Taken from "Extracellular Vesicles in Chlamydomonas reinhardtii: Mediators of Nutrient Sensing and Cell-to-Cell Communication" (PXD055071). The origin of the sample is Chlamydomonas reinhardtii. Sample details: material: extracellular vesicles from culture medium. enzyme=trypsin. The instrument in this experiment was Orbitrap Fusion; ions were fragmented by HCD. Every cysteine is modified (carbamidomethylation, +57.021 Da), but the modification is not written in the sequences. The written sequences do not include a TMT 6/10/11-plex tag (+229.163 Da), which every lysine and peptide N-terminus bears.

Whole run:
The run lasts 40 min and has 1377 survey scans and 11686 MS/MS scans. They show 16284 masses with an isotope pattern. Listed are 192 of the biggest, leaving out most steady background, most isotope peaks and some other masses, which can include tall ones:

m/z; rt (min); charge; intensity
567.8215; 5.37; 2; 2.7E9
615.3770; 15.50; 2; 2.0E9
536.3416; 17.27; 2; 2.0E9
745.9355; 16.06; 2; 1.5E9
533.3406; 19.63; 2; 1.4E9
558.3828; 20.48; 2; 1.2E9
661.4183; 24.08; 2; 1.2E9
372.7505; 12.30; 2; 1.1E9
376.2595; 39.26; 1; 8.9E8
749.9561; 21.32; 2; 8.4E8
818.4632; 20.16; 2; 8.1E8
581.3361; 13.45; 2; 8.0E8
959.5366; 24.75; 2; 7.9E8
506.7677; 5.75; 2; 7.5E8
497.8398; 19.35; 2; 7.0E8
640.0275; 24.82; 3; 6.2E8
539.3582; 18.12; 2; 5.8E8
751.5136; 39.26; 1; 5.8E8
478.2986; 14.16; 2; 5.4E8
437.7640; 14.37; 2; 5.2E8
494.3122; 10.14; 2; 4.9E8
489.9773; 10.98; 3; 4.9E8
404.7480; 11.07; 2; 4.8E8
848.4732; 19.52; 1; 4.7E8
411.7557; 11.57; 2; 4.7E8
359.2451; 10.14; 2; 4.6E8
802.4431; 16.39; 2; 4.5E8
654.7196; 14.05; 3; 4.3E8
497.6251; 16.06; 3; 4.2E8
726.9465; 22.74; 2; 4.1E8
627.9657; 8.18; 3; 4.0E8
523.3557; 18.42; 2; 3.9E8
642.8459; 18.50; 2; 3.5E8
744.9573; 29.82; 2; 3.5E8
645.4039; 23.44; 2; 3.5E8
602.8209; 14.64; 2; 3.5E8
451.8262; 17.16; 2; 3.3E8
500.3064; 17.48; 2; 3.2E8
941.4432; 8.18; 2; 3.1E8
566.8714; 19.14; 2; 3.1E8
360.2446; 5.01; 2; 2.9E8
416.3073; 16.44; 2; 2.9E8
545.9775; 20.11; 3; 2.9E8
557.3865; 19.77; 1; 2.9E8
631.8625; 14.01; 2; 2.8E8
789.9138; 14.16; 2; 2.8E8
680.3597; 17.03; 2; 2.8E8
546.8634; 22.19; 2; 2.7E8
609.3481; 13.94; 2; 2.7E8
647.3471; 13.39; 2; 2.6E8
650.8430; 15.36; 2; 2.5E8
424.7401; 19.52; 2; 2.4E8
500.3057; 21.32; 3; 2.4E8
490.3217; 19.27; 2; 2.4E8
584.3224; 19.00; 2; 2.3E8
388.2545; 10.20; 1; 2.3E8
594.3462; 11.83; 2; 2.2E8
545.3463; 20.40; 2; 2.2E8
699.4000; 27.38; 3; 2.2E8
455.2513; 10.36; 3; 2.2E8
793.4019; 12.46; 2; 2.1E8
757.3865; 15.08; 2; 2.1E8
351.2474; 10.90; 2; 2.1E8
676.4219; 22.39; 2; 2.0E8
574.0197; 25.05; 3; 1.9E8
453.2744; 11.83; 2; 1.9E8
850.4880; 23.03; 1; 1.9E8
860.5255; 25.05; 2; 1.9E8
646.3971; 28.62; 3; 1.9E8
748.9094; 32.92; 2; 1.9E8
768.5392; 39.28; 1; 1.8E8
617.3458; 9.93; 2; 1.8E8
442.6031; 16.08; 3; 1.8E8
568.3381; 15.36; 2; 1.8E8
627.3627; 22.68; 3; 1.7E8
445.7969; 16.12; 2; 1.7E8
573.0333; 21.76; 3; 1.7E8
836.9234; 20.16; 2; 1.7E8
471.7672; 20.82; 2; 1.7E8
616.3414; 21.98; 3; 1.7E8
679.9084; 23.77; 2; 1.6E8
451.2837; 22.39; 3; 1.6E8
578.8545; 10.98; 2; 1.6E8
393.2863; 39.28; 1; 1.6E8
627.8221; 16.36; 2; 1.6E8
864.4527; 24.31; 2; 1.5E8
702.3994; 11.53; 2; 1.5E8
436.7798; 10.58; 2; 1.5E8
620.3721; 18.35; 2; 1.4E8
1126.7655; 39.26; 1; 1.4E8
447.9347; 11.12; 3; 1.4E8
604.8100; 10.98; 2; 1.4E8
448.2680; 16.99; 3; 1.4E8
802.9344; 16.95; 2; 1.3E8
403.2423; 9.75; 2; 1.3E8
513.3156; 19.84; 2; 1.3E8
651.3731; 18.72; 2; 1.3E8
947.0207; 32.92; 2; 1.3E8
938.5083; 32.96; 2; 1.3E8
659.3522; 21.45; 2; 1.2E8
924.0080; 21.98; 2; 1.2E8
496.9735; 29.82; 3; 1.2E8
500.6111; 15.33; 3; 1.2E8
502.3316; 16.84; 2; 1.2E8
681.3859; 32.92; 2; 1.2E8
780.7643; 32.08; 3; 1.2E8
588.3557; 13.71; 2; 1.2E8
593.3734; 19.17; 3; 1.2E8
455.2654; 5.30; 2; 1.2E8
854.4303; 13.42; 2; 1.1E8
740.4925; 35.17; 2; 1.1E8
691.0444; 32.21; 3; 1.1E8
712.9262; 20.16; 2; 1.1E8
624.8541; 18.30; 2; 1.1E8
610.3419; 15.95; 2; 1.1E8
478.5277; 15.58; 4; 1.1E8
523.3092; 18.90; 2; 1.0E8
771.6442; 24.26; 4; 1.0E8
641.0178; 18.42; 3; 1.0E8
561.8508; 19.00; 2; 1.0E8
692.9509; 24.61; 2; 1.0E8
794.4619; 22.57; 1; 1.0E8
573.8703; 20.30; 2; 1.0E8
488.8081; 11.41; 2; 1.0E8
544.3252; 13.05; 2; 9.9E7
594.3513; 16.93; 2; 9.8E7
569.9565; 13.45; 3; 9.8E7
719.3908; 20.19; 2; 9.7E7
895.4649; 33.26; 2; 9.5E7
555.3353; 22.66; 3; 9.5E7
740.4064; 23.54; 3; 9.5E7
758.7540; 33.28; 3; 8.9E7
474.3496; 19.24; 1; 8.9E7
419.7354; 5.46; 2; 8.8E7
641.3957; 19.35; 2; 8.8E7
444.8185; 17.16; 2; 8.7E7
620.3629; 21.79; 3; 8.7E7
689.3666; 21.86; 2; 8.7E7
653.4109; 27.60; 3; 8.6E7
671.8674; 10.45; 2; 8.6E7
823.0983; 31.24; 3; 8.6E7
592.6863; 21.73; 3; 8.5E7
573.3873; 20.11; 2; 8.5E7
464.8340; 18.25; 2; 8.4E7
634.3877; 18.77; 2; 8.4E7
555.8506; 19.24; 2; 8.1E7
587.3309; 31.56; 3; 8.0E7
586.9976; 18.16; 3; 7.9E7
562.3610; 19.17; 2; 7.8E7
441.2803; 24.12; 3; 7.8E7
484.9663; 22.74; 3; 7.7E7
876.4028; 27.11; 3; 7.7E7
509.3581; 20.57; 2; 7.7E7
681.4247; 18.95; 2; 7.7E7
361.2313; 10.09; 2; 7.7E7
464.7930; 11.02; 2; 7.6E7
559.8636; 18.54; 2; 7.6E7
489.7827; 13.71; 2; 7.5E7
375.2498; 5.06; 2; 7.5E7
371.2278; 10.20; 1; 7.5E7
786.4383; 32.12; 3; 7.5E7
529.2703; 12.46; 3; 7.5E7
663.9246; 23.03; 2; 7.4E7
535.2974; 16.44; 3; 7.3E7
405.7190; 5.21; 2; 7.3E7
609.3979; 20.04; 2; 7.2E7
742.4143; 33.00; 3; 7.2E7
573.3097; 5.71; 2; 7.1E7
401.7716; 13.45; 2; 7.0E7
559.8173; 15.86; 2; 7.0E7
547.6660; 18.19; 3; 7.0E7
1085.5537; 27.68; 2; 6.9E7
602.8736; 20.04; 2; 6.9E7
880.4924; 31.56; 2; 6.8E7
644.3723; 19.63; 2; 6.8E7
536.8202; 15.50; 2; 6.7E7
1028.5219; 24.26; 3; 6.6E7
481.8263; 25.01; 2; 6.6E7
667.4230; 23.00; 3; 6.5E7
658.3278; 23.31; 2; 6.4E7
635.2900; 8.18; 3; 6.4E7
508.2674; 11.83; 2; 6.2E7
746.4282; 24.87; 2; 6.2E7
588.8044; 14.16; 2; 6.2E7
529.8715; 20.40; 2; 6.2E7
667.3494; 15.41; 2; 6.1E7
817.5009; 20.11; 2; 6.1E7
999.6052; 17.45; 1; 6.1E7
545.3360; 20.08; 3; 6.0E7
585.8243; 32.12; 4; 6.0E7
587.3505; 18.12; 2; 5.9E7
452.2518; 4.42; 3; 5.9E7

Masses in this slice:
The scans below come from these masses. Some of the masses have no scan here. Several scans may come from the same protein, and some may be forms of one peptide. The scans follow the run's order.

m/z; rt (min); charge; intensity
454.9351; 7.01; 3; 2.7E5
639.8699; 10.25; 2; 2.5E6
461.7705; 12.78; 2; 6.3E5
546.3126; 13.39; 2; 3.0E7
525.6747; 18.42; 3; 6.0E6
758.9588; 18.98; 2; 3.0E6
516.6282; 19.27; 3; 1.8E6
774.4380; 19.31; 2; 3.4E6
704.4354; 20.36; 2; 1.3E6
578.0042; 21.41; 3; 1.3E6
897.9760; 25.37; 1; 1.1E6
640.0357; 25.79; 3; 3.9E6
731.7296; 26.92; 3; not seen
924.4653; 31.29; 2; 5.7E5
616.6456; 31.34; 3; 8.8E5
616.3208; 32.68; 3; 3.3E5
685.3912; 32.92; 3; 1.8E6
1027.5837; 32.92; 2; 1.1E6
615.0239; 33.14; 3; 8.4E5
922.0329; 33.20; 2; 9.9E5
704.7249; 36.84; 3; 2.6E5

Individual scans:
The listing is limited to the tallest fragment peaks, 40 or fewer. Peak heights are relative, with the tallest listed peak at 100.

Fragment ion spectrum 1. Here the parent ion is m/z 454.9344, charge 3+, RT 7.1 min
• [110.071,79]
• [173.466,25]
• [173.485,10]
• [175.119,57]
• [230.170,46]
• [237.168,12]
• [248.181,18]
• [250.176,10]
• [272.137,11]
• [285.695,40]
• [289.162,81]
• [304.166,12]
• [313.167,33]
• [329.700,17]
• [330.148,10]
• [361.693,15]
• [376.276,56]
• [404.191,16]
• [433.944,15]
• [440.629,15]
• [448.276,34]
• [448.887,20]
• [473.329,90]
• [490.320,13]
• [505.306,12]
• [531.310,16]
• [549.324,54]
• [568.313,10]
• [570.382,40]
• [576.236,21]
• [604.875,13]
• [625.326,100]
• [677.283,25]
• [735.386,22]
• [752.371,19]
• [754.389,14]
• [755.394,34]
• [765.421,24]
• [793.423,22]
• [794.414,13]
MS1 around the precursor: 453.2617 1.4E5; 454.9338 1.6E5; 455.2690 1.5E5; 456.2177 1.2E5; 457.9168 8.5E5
Ions assigned:
110.071,Imm-H
230.170,tag ion
237.168,y2^2
285.695,y3^2
313.167,b5^2
361.693,b6^2
376.276,y1
473.329,y2
570.382,y3
625.326,b5
765.421,a7
793.423,b7
Likeliest peptide: HSGGGPAPPK (99%)

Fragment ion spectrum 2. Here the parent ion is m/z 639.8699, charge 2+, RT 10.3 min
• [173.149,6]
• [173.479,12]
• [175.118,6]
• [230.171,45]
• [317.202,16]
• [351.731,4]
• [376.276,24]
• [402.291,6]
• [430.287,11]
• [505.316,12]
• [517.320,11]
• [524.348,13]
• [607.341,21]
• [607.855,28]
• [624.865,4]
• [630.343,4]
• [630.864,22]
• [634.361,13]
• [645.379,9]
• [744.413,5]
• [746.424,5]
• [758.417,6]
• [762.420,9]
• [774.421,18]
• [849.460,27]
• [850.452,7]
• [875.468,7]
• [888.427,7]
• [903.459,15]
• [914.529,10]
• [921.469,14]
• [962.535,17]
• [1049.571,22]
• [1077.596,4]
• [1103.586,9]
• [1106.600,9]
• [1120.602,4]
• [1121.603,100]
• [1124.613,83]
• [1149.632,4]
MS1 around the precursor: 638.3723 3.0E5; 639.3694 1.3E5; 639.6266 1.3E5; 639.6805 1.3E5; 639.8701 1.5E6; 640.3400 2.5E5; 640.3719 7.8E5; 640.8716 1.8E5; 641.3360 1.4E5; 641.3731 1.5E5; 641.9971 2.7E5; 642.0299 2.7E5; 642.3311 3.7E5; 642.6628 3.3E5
Ions assigned:
230.171,tag ion
317.202,b1
376.276,y1
402.291,a2
430.287,b2
505.316,y2
517.320,b3
630.864,prec-H2O^2
634.361,y3
645.379,b4
744.413,y4-H2O
746.424,a5
762.420,y4
774.421,b5
849.460,y5
875.468,a6
903.459,b6
962.535,y6
Likeliest peptide: SLSQEEK (99%)

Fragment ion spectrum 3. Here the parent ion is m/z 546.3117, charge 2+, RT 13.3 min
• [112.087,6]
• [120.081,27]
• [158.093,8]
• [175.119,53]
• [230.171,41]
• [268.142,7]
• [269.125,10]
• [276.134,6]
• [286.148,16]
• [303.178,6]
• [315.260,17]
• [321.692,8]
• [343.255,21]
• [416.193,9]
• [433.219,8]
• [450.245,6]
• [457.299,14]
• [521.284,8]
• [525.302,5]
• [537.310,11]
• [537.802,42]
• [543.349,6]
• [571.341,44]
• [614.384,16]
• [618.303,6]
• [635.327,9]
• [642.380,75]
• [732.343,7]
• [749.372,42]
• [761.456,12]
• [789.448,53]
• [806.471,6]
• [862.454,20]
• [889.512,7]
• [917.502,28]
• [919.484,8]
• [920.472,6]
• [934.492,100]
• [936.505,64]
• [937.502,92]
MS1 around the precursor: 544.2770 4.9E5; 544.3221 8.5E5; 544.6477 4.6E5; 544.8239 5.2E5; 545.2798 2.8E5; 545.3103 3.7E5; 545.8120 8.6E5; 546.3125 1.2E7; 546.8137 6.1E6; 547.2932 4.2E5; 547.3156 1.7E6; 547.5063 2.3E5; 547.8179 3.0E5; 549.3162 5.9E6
Ions assigned:
112.087,Imm-R-NH3
120.081,Imm-F
158.093,y1-NH3
175.119,y1
230.171,tag ion
276.134,FQ internal
286.148,y2-NH3
303.178,y2
315.260,a1
343.255,b1
433.219,y3-NH3
450.245,y3
457.299,b2
521.284,y4
537.310,prec-H2O^2
537.802,prec-NH3^2
543.349,a3
571.341,b3
614.384,a4
618.303,y5-NH3
635.327,y5
642.380,b4
732.343,y6-NH3
749.372,y6
761.456,a5
789.448,b5
889.512,a6
917.502,b6
Likeliest peptide: INNAFQR (99%)

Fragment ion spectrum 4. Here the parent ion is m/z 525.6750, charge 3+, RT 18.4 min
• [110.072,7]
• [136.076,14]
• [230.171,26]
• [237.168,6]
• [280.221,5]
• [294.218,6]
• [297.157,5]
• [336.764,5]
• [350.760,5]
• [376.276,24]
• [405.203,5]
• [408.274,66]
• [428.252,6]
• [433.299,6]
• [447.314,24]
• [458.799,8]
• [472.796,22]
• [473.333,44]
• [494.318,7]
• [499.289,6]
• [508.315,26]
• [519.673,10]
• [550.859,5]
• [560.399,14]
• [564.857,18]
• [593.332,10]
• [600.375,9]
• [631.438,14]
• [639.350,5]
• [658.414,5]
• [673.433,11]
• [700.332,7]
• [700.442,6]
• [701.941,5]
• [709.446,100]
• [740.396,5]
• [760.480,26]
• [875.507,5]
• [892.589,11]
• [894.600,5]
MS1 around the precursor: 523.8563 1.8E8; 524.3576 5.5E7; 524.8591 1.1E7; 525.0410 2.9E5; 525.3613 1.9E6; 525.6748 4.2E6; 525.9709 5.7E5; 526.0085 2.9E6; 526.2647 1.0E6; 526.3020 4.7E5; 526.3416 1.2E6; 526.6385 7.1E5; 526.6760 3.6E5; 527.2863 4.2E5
Ions assigned:
230.171,tag ion
294.218,b1^2
350.760,b2^2
376.276,y1
408.274,b3^2
447.314,y2
472.796,b4^2
508.315,b5^2
519.673,prec-H2O^3
560.399,y3
564.857,b6^2
600.375,b7^2
631.438,y4
760.480,y5
875.507,y6
Likeliest peptide: KLDEALAK (99%)

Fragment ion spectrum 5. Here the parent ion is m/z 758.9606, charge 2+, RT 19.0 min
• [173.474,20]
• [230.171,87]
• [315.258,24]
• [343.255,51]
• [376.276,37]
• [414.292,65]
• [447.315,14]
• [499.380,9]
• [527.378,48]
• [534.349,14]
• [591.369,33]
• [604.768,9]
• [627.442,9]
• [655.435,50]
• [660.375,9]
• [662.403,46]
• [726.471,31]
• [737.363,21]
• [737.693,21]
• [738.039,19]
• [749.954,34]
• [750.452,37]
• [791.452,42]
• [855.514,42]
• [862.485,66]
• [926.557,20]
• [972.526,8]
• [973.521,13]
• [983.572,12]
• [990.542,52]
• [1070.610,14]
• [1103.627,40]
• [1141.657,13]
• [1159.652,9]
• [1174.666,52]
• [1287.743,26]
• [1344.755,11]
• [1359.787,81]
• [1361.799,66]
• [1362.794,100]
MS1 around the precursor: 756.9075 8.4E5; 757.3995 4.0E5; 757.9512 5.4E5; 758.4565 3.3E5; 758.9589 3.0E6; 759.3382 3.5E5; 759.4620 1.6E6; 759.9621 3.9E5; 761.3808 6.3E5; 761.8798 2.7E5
Ions assigned:
230.171,tag ion
315.258,a1
343.255,b1
376.276,y1
414.292,b2
447.315,y2
499.380,a3
527.378,b3
534.349,y3
591.369,y4
627.442,a4
655.435,b4
662.403,y5
726.471,b5
749.954,prec-H2O^2
750.452,prec-NH3^2
791.452,y6
855.514,b6
862.485,y7
926.557,b7
972.526,y8-H2O
973.521,y8-NH3
983.572,b8
990.542,y8
1070.610,b9
1103.627,y9
1141.657,b10
1174.666,y10
Likeliest peptide: LALQAEAGSAK (99%)

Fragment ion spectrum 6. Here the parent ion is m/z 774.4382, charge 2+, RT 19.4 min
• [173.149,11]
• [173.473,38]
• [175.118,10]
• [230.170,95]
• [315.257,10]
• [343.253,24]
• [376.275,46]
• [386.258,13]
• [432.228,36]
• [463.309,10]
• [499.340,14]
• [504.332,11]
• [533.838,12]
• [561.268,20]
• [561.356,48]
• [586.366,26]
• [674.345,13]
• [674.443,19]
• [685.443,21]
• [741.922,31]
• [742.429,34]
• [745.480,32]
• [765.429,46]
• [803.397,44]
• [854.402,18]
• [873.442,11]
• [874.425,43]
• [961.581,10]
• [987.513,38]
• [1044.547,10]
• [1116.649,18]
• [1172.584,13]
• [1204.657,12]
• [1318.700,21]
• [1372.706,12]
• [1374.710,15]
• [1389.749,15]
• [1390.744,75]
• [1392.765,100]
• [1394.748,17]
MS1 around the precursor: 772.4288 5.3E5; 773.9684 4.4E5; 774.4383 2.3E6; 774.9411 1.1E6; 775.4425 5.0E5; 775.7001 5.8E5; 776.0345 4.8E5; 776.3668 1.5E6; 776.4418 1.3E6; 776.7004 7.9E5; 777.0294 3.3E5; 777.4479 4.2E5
Ions assigned:
230.170,tag ion
376.275,y1
432.228,b2
504.332,y2
561.268,b3
561.356,y3
674.345,b4
674.443,y4
745.480,y5
765.429,prec-H2O^2
803.397,b5
874.425,b6
987.513,b7
1044.547,b8
1116.649,y8
1172.584,b9
Likeliest peptide: SDELEAIGQK (99%)

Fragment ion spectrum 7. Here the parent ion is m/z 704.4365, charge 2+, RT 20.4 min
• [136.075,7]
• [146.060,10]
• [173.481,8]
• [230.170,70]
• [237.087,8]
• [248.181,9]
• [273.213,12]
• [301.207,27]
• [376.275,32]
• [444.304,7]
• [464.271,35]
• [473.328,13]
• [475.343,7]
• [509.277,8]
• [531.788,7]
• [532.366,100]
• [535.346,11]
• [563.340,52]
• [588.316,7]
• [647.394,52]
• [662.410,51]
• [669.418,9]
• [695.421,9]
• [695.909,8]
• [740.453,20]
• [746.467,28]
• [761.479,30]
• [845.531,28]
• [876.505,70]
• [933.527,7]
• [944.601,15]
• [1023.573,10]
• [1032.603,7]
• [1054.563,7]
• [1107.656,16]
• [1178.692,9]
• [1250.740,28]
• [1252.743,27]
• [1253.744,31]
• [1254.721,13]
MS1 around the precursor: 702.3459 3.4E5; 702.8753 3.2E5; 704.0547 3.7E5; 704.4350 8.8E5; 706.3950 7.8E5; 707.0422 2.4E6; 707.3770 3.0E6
Ions assigned:
136.075,Imm-Y
230.170,tag ion
273.213,a1
301.207,b1
376.275,y1
464.271,b2
475.343,y2
532.366,y3
535.346,a3
563.340,b3
647.394,y4
662.410,b4
746.467,y5
761.479,b5
845.531,y6
876.505,b6
933.527,b7
944.601,y7
1032.603,b8
1107.656,y8
Likeliest peptide: AYVVVN(deam)GVK (99%)

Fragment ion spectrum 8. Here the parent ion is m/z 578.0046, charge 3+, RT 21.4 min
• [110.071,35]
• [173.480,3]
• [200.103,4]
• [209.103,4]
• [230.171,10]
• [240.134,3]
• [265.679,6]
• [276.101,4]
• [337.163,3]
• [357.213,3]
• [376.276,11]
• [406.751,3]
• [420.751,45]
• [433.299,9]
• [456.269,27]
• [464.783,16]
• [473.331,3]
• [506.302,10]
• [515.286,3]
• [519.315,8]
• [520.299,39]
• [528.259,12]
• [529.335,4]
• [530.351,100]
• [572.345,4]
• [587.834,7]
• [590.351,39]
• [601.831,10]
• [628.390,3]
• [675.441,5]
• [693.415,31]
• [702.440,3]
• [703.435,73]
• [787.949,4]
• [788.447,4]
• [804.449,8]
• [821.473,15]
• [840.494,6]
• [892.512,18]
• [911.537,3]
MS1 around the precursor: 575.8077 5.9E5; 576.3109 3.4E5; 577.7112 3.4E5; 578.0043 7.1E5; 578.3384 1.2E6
Ions assigned:
110.071,Imm-H
200.103,AQ internal
209.103,HA internal
230.171,tag ion
265.679,y3^2
337.163,HAQ internal
376.276,y1
420.751,b6^2
433.299,y2
456.269,b7^2
515.286,y7^2
519.315,b3
520.299,b8^2
530.351,y3
572.345,b4-H2O
590.351,b4
601.831,b9^2
675.441,a5
693.415,y4
703.435,b5
804.449,y5-NH3
821.473,y5
840.494,b6
892.512,y6
911.537,b7
Likeliest peptide: FAAAIHAQYPGK (99%)

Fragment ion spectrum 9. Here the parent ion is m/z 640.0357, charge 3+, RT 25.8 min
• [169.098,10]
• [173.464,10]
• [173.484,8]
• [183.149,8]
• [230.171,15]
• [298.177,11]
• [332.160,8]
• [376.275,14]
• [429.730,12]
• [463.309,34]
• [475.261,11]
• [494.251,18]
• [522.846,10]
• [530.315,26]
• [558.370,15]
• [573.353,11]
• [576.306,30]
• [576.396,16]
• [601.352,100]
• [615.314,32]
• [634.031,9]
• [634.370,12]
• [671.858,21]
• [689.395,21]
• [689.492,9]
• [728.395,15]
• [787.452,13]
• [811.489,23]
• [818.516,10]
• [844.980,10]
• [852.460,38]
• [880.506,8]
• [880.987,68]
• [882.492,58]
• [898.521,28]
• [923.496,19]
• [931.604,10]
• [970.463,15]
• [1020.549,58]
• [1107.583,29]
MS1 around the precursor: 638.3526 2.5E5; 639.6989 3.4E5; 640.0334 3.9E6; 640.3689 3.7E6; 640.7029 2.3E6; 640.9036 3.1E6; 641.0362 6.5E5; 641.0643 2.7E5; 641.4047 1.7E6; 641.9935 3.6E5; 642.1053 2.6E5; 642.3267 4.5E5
Ions assigned:
230.171,tag ion
376.275,y1
429.730,b5^2
463.309,y2
494.251,b6^2
576.396,y3
615.314,b8^2
634.031,prec-H2O^3
634.370,prec-H2O^3+i
671.858,b9^2
728.395,b10^2
787.452,y11^2
818.516,y5
931.604,y6
970.463,b6-NH3
Likeliest peptide: DIERDEIELISK (99%)
Likely interfering peptide: AGTAAPISPAYLTSAAAR (3+), giving y5 475.261, b4 530.315, y6 576.306, b5 601.352, y7 689.395, b7 811.489, y8 852.460, b8 898.521, y9 923.496, y10 1020.549, y11 1107.583

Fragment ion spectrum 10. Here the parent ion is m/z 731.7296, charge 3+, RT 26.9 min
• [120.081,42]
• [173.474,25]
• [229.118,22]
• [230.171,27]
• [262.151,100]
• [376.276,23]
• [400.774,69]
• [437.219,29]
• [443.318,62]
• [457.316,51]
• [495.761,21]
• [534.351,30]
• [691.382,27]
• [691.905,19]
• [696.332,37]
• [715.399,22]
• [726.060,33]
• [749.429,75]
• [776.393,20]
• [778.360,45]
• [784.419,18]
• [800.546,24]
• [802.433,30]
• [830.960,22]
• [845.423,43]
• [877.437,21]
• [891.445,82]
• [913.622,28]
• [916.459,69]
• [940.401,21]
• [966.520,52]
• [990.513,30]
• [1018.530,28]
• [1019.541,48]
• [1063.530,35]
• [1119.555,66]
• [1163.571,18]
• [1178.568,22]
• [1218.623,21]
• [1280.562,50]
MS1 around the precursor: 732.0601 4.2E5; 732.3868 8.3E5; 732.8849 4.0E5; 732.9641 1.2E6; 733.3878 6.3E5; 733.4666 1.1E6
Ions assigned:
230.171,tag ion
262.151,y2
400.774,b3^2
457.316,b4^2
534.351,b6^2
696.332,y6
726.060,prec-NH3^3
749.429,b9^2
800.546,b3
830.960,b10^2
913.622,b4
940.401,y8
966.520,b13^2
1280.562,y11
Likeliest peptide: KVNLPGWEDYVGDSR (99%)

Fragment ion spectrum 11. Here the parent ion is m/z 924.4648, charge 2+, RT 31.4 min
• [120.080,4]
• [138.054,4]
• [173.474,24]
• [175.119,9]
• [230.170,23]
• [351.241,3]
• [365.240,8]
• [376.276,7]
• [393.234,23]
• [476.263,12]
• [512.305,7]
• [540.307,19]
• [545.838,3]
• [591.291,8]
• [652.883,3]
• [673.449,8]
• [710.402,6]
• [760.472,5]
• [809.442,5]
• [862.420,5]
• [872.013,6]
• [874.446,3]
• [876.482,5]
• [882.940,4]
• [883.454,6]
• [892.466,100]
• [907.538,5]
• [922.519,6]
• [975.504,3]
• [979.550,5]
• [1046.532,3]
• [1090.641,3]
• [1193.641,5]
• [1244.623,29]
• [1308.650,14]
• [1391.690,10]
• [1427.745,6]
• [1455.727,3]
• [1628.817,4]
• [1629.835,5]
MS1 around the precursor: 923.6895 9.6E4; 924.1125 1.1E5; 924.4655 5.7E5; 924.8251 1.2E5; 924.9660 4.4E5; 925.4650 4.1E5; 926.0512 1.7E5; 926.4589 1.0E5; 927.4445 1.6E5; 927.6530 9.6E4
Ions assigned:
120.080,Imm-F
175.119,y1
230.170,tag ion
365.240,a1
393.234,b1
476.263,y4-CH4SO
512.305,a2
540.307,b2
591.291,y5-CH4SO
809.442,b5
892.466,prec-CH4SO^2
922.519,b6
979.550,b7
1046.532,y10-CH4SO
1193.641,b9
1244.623,y12-CH4SO
1308.650,b10
1391.690,y13-CH4SO
1427.745,a11
1455.727,b11
Likeliest peptide: YFPTALGVDDFM(ox)AR (99%)

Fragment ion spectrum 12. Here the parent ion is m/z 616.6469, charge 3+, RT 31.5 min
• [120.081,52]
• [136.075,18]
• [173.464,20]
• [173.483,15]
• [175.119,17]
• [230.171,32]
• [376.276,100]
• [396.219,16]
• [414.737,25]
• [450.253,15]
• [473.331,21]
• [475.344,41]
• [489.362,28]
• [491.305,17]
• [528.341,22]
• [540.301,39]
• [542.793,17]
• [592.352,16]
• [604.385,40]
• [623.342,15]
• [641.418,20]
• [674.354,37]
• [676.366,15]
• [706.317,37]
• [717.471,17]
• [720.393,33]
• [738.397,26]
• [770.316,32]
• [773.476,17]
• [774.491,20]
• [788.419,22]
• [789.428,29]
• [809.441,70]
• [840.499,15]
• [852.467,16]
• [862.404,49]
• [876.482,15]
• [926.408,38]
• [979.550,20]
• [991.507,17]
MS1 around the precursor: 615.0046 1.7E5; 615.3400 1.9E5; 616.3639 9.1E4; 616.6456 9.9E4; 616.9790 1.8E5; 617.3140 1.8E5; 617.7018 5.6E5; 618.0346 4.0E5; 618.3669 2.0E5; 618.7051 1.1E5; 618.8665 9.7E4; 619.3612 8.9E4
Same neutral mass as scan 11, in a different charge state and at about the same time. Shared peaks include scan 11's b2, b5, b7 and y1.
Ions assigned:
120.081,Imm-F
136.075,Imm-Y
175.119,y1
230.171,tag ion
540.301,b2
706.317,y6-CH4SO
720.393,b4-H2O
738.397,b4
770.316,y6
809.441,b5
862.404,y8-CH4SO
926.408,y8
979.550,b7
Likeliest peptide: YFPTALGVDDFM(ox)AR (99%)

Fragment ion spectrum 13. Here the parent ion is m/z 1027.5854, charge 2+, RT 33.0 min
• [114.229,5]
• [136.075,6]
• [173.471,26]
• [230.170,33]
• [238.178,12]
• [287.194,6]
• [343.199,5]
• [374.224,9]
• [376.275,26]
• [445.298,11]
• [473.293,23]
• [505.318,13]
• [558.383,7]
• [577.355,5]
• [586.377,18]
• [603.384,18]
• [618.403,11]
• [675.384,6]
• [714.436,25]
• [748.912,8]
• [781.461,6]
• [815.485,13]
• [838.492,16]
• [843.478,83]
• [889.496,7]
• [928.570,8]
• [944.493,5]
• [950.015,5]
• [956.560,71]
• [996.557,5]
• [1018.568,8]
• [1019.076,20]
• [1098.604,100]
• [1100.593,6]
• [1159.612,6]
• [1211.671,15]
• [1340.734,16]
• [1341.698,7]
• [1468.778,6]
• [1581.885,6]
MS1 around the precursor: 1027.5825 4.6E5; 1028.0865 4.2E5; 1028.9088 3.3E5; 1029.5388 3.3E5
Ions assigned:
136.075,Imm-Y
230.170,tag ion
287.194,b1
374.224,b2
376.275,y1
445.298,a3
473.293,b3
505.318,y2
558.383,a4
586.377,b4
618.403,y3
714.436,b5
781.461,y4
815.485,a6
838.492,y5
843.478,b6
928.570,a7
956.560,b7
1018.568,prec-H2O^2
1019.076,prec-NH3^2
1098.604,y7
1340.734,y9
1468.778,y10
1581.885,y11
Likeliest peptide: GSVLQEIPYGYLEK (99%)

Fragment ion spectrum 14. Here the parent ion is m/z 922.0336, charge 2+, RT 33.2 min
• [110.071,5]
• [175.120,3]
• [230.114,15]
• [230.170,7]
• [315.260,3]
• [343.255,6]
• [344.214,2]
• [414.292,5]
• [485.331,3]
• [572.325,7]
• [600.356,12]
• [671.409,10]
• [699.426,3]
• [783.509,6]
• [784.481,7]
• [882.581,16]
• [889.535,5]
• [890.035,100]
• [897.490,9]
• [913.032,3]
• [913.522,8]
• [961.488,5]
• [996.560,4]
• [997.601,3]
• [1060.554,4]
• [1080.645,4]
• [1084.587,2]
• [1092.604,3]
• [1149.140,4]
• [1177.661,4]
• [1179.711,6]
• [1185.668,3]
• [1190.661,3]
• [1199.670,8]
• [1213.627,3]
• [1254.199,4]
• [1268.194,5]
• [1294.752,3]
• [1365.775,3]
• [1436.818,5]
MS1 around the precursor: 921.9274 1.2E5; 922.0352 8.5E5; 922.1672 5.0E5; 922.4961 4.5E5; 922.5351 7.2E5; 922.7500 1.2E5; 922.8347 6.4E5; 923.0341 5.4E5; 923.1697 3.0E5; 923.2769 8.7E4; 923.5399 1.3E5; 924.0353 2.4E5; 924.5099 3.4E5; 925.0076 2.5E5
Ions assigned:
175.120,y1
230.170,tag ion
315.260,a1
343.255,b1
414.292,b2
485.331,b3
600.356,b4
699.426,b5
783.509,y7
882.581,y8
890.035,prec-CH4SO^2
897.490,b7-CH4SO
913.032,prec-H2O^2
913.522,prec-NH3^2
961.488,b7
996.560,b8-CH4SO
997.601,y9
1060.554,b8
1080.645,y10-CH4SO
1179.711,y11-CH4SO
1365.775,y13-CH4SO
1436.818,y14-CH4SO
Likeliest peptide: LAADVM(ox)DVPTLIIAR (99%)

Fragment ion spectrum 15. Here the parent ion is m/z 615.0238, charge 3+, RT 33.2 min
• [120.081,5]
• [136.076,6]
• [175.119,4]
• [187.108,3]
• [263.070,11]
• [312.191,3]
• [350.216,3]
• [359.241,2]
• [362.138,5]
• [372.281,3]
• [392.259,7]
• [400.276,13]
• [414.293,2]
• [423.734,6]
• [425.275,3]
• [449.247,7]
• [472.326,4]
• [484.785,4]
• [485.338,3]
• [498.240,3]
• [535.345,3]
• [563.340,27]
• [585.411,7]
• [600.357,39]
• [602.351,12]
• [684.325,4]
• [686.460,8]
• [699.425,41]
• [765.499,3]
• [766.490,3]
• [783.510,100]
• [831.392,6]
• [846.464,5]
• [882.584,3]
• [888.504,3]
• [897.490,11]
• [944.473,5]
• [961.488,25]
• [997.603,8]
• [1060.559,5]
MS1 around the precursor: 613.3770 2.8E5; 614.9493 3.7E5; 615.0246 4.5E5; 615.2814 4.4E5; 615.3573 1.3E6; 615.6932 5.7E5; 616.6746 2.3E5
The same neutral mass as scan 14, in a different charge state and at about the same time. The peaks in common include scan 14's b4, b5, b7, b8, y1, y7, y8 and y9.
Ions assigned:
175.119,y1
263.070,M(ox)D internal
312.191,PTL internal
359.241,y3
362.138,DVM(ox) internal
392.259,y7^2
414.293,b2
425.275,PTLI internal
472.326,y4
585.411,y5
600.357,b4
686.460,y6
699.425,b5
765.499,y7-H2O
766.490,y7-NH3
783.510,y7
846.464,b6
882.584,y8
897.490,b7-CH4SO
961.488,b7
997.603,y9
1060.559,b8
Likeliest peptide: LAADVM(ox)DVPTLIIAR (99%)

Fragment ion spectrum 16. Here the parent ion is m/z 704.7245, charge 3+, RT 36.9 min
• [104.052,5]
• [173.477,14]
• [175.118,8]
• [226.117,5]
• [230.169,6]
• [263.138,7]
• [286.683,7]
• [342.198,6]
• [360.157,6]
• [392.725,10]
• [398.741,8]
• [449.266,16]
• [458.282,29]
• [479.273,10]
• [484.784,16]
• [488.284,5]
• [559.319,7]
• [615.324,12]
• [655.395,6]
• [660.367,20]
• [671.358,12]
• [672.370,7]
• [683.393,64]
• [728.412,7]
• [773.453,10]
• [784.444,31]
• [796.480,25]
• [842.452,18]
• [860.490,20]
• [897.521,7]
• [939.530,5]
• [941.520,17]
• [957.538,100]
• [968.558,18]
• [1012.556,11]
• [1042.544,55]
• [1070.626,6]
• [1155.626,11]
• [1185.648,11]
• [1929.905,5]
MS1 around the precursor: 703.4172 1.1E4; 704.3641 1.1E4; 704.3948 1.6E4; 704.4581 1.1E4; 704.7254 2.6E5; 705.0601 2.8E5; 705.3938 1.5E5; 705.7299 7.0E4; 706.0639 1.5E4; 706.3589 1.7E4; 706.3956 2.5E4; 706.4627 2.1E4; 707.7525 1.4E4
Ions assigned:
104.052,Imm-M
175.118,y1
226.117,PQ internal
230.169,tag ion
360.157,LMD internal
458.282,b2
479.273,y9^2
488.284,y4
559.319,y5
655.395,a4
660.367,y6
683.393,b4
773.453,y7
796.480,b5
860.490,y8
939.530,y9-H2O
957.538,y9
1042.544,b7
1070.626,y10
1155.626,b8
1185.648,y11
Likeliest peptide: LDPQLMDLPSLTALAER (99%)

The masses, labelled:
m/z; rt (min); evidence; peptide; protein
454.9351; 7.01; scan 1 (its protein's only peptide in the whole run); HSGGGPAPPK; Microtubule-associated protein EB1 (Q84TR5) (rests on one peptide)
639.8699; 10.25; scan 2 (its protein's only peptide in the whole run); SLSQEEK; SPX domain-containing protein (A0A2K3DF66) (rests on one peptide)
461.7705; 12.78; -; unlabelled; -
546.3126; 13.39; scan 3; INNAFQR; isocitrate lyase (A8J244)
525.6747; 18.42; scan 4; KLDEALAK; Eukaryotic translation initiation factor 3 subunit A (A0A2K3CZ51)
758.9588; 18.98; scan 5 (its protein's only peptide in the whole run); LALQAEAGSAK; MHD2 domain-containing protein (A0A2K3D823) (rests on one peptide)
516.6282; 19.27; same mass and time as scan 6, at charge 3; SDELEAIGQK; Eukaryotic translation initiation factor 3 subunit A (A0A2K3CZ51)
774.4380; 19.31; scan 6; SDELEAIGQK; Eukaryotic translation initiation factor 3 subunit A (A0A2K3CZ51)
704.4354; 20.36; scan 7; AYVVVN(deam)GVK; LciC
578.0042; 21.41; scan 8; FAAAIHAQYPGK; isocitrate lyase (A8J244)
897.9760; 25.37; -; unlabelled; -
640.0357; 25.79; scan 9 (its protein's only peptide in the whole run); DIERDEIELISK; T-complex protein 1 subunit delta (A0A2K3DSK9) (rests on one peptide)
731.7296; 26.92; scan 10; KVNLPGWEDYVGDSR; GH16 domain-containing protein (A0A2K3D2P5)
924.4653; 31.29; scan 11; YFPTALGVDDFM(ox)AR; LciC
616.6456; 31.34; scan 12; YFPTALGVDDFM(ox)AR; LciC
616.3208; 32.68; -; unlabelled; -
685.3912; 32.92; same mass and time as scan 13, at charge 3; GSVLQEIPYGYLEK; LciC
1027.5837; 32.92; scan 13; GSVLQEIPYGYLEK; LciC
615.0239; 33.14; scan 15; LAADVM(ox)DVPTLIIAR; isocitrate lyase (A8J244)
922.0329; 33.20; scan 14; LAADVM(ox)DVPTLIIAR; isocitrate lyase (A8J244)
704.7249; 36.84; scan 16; LDPQLMDLPSLTALAER; LciC

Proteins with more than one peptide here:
- Scans 3, 8, 14 and 15: 3 peptides of isocitrate lyase (CHLRE_06g282800v5, A8J244). These scans cover residues 112-118, 201-215 and 284-295 of its 417 residues.
- Scans 4 and 6: 2 peptides of Eukaryotic translation initiation factor 3 subunit A (CHLRE_13g564250v5, A0A2K3CZ51). These scans cover residues 22-31 and 840-847 of its 1033 residues.
- Scans 7, 11, 12, 13 and 16: 4 peptides of Low-CO2 inducible protein LCIC (LciC, Q75NZ1). These scans cover residues 84-97, 251-267, 319-327 and 365-378 of its 443 residues.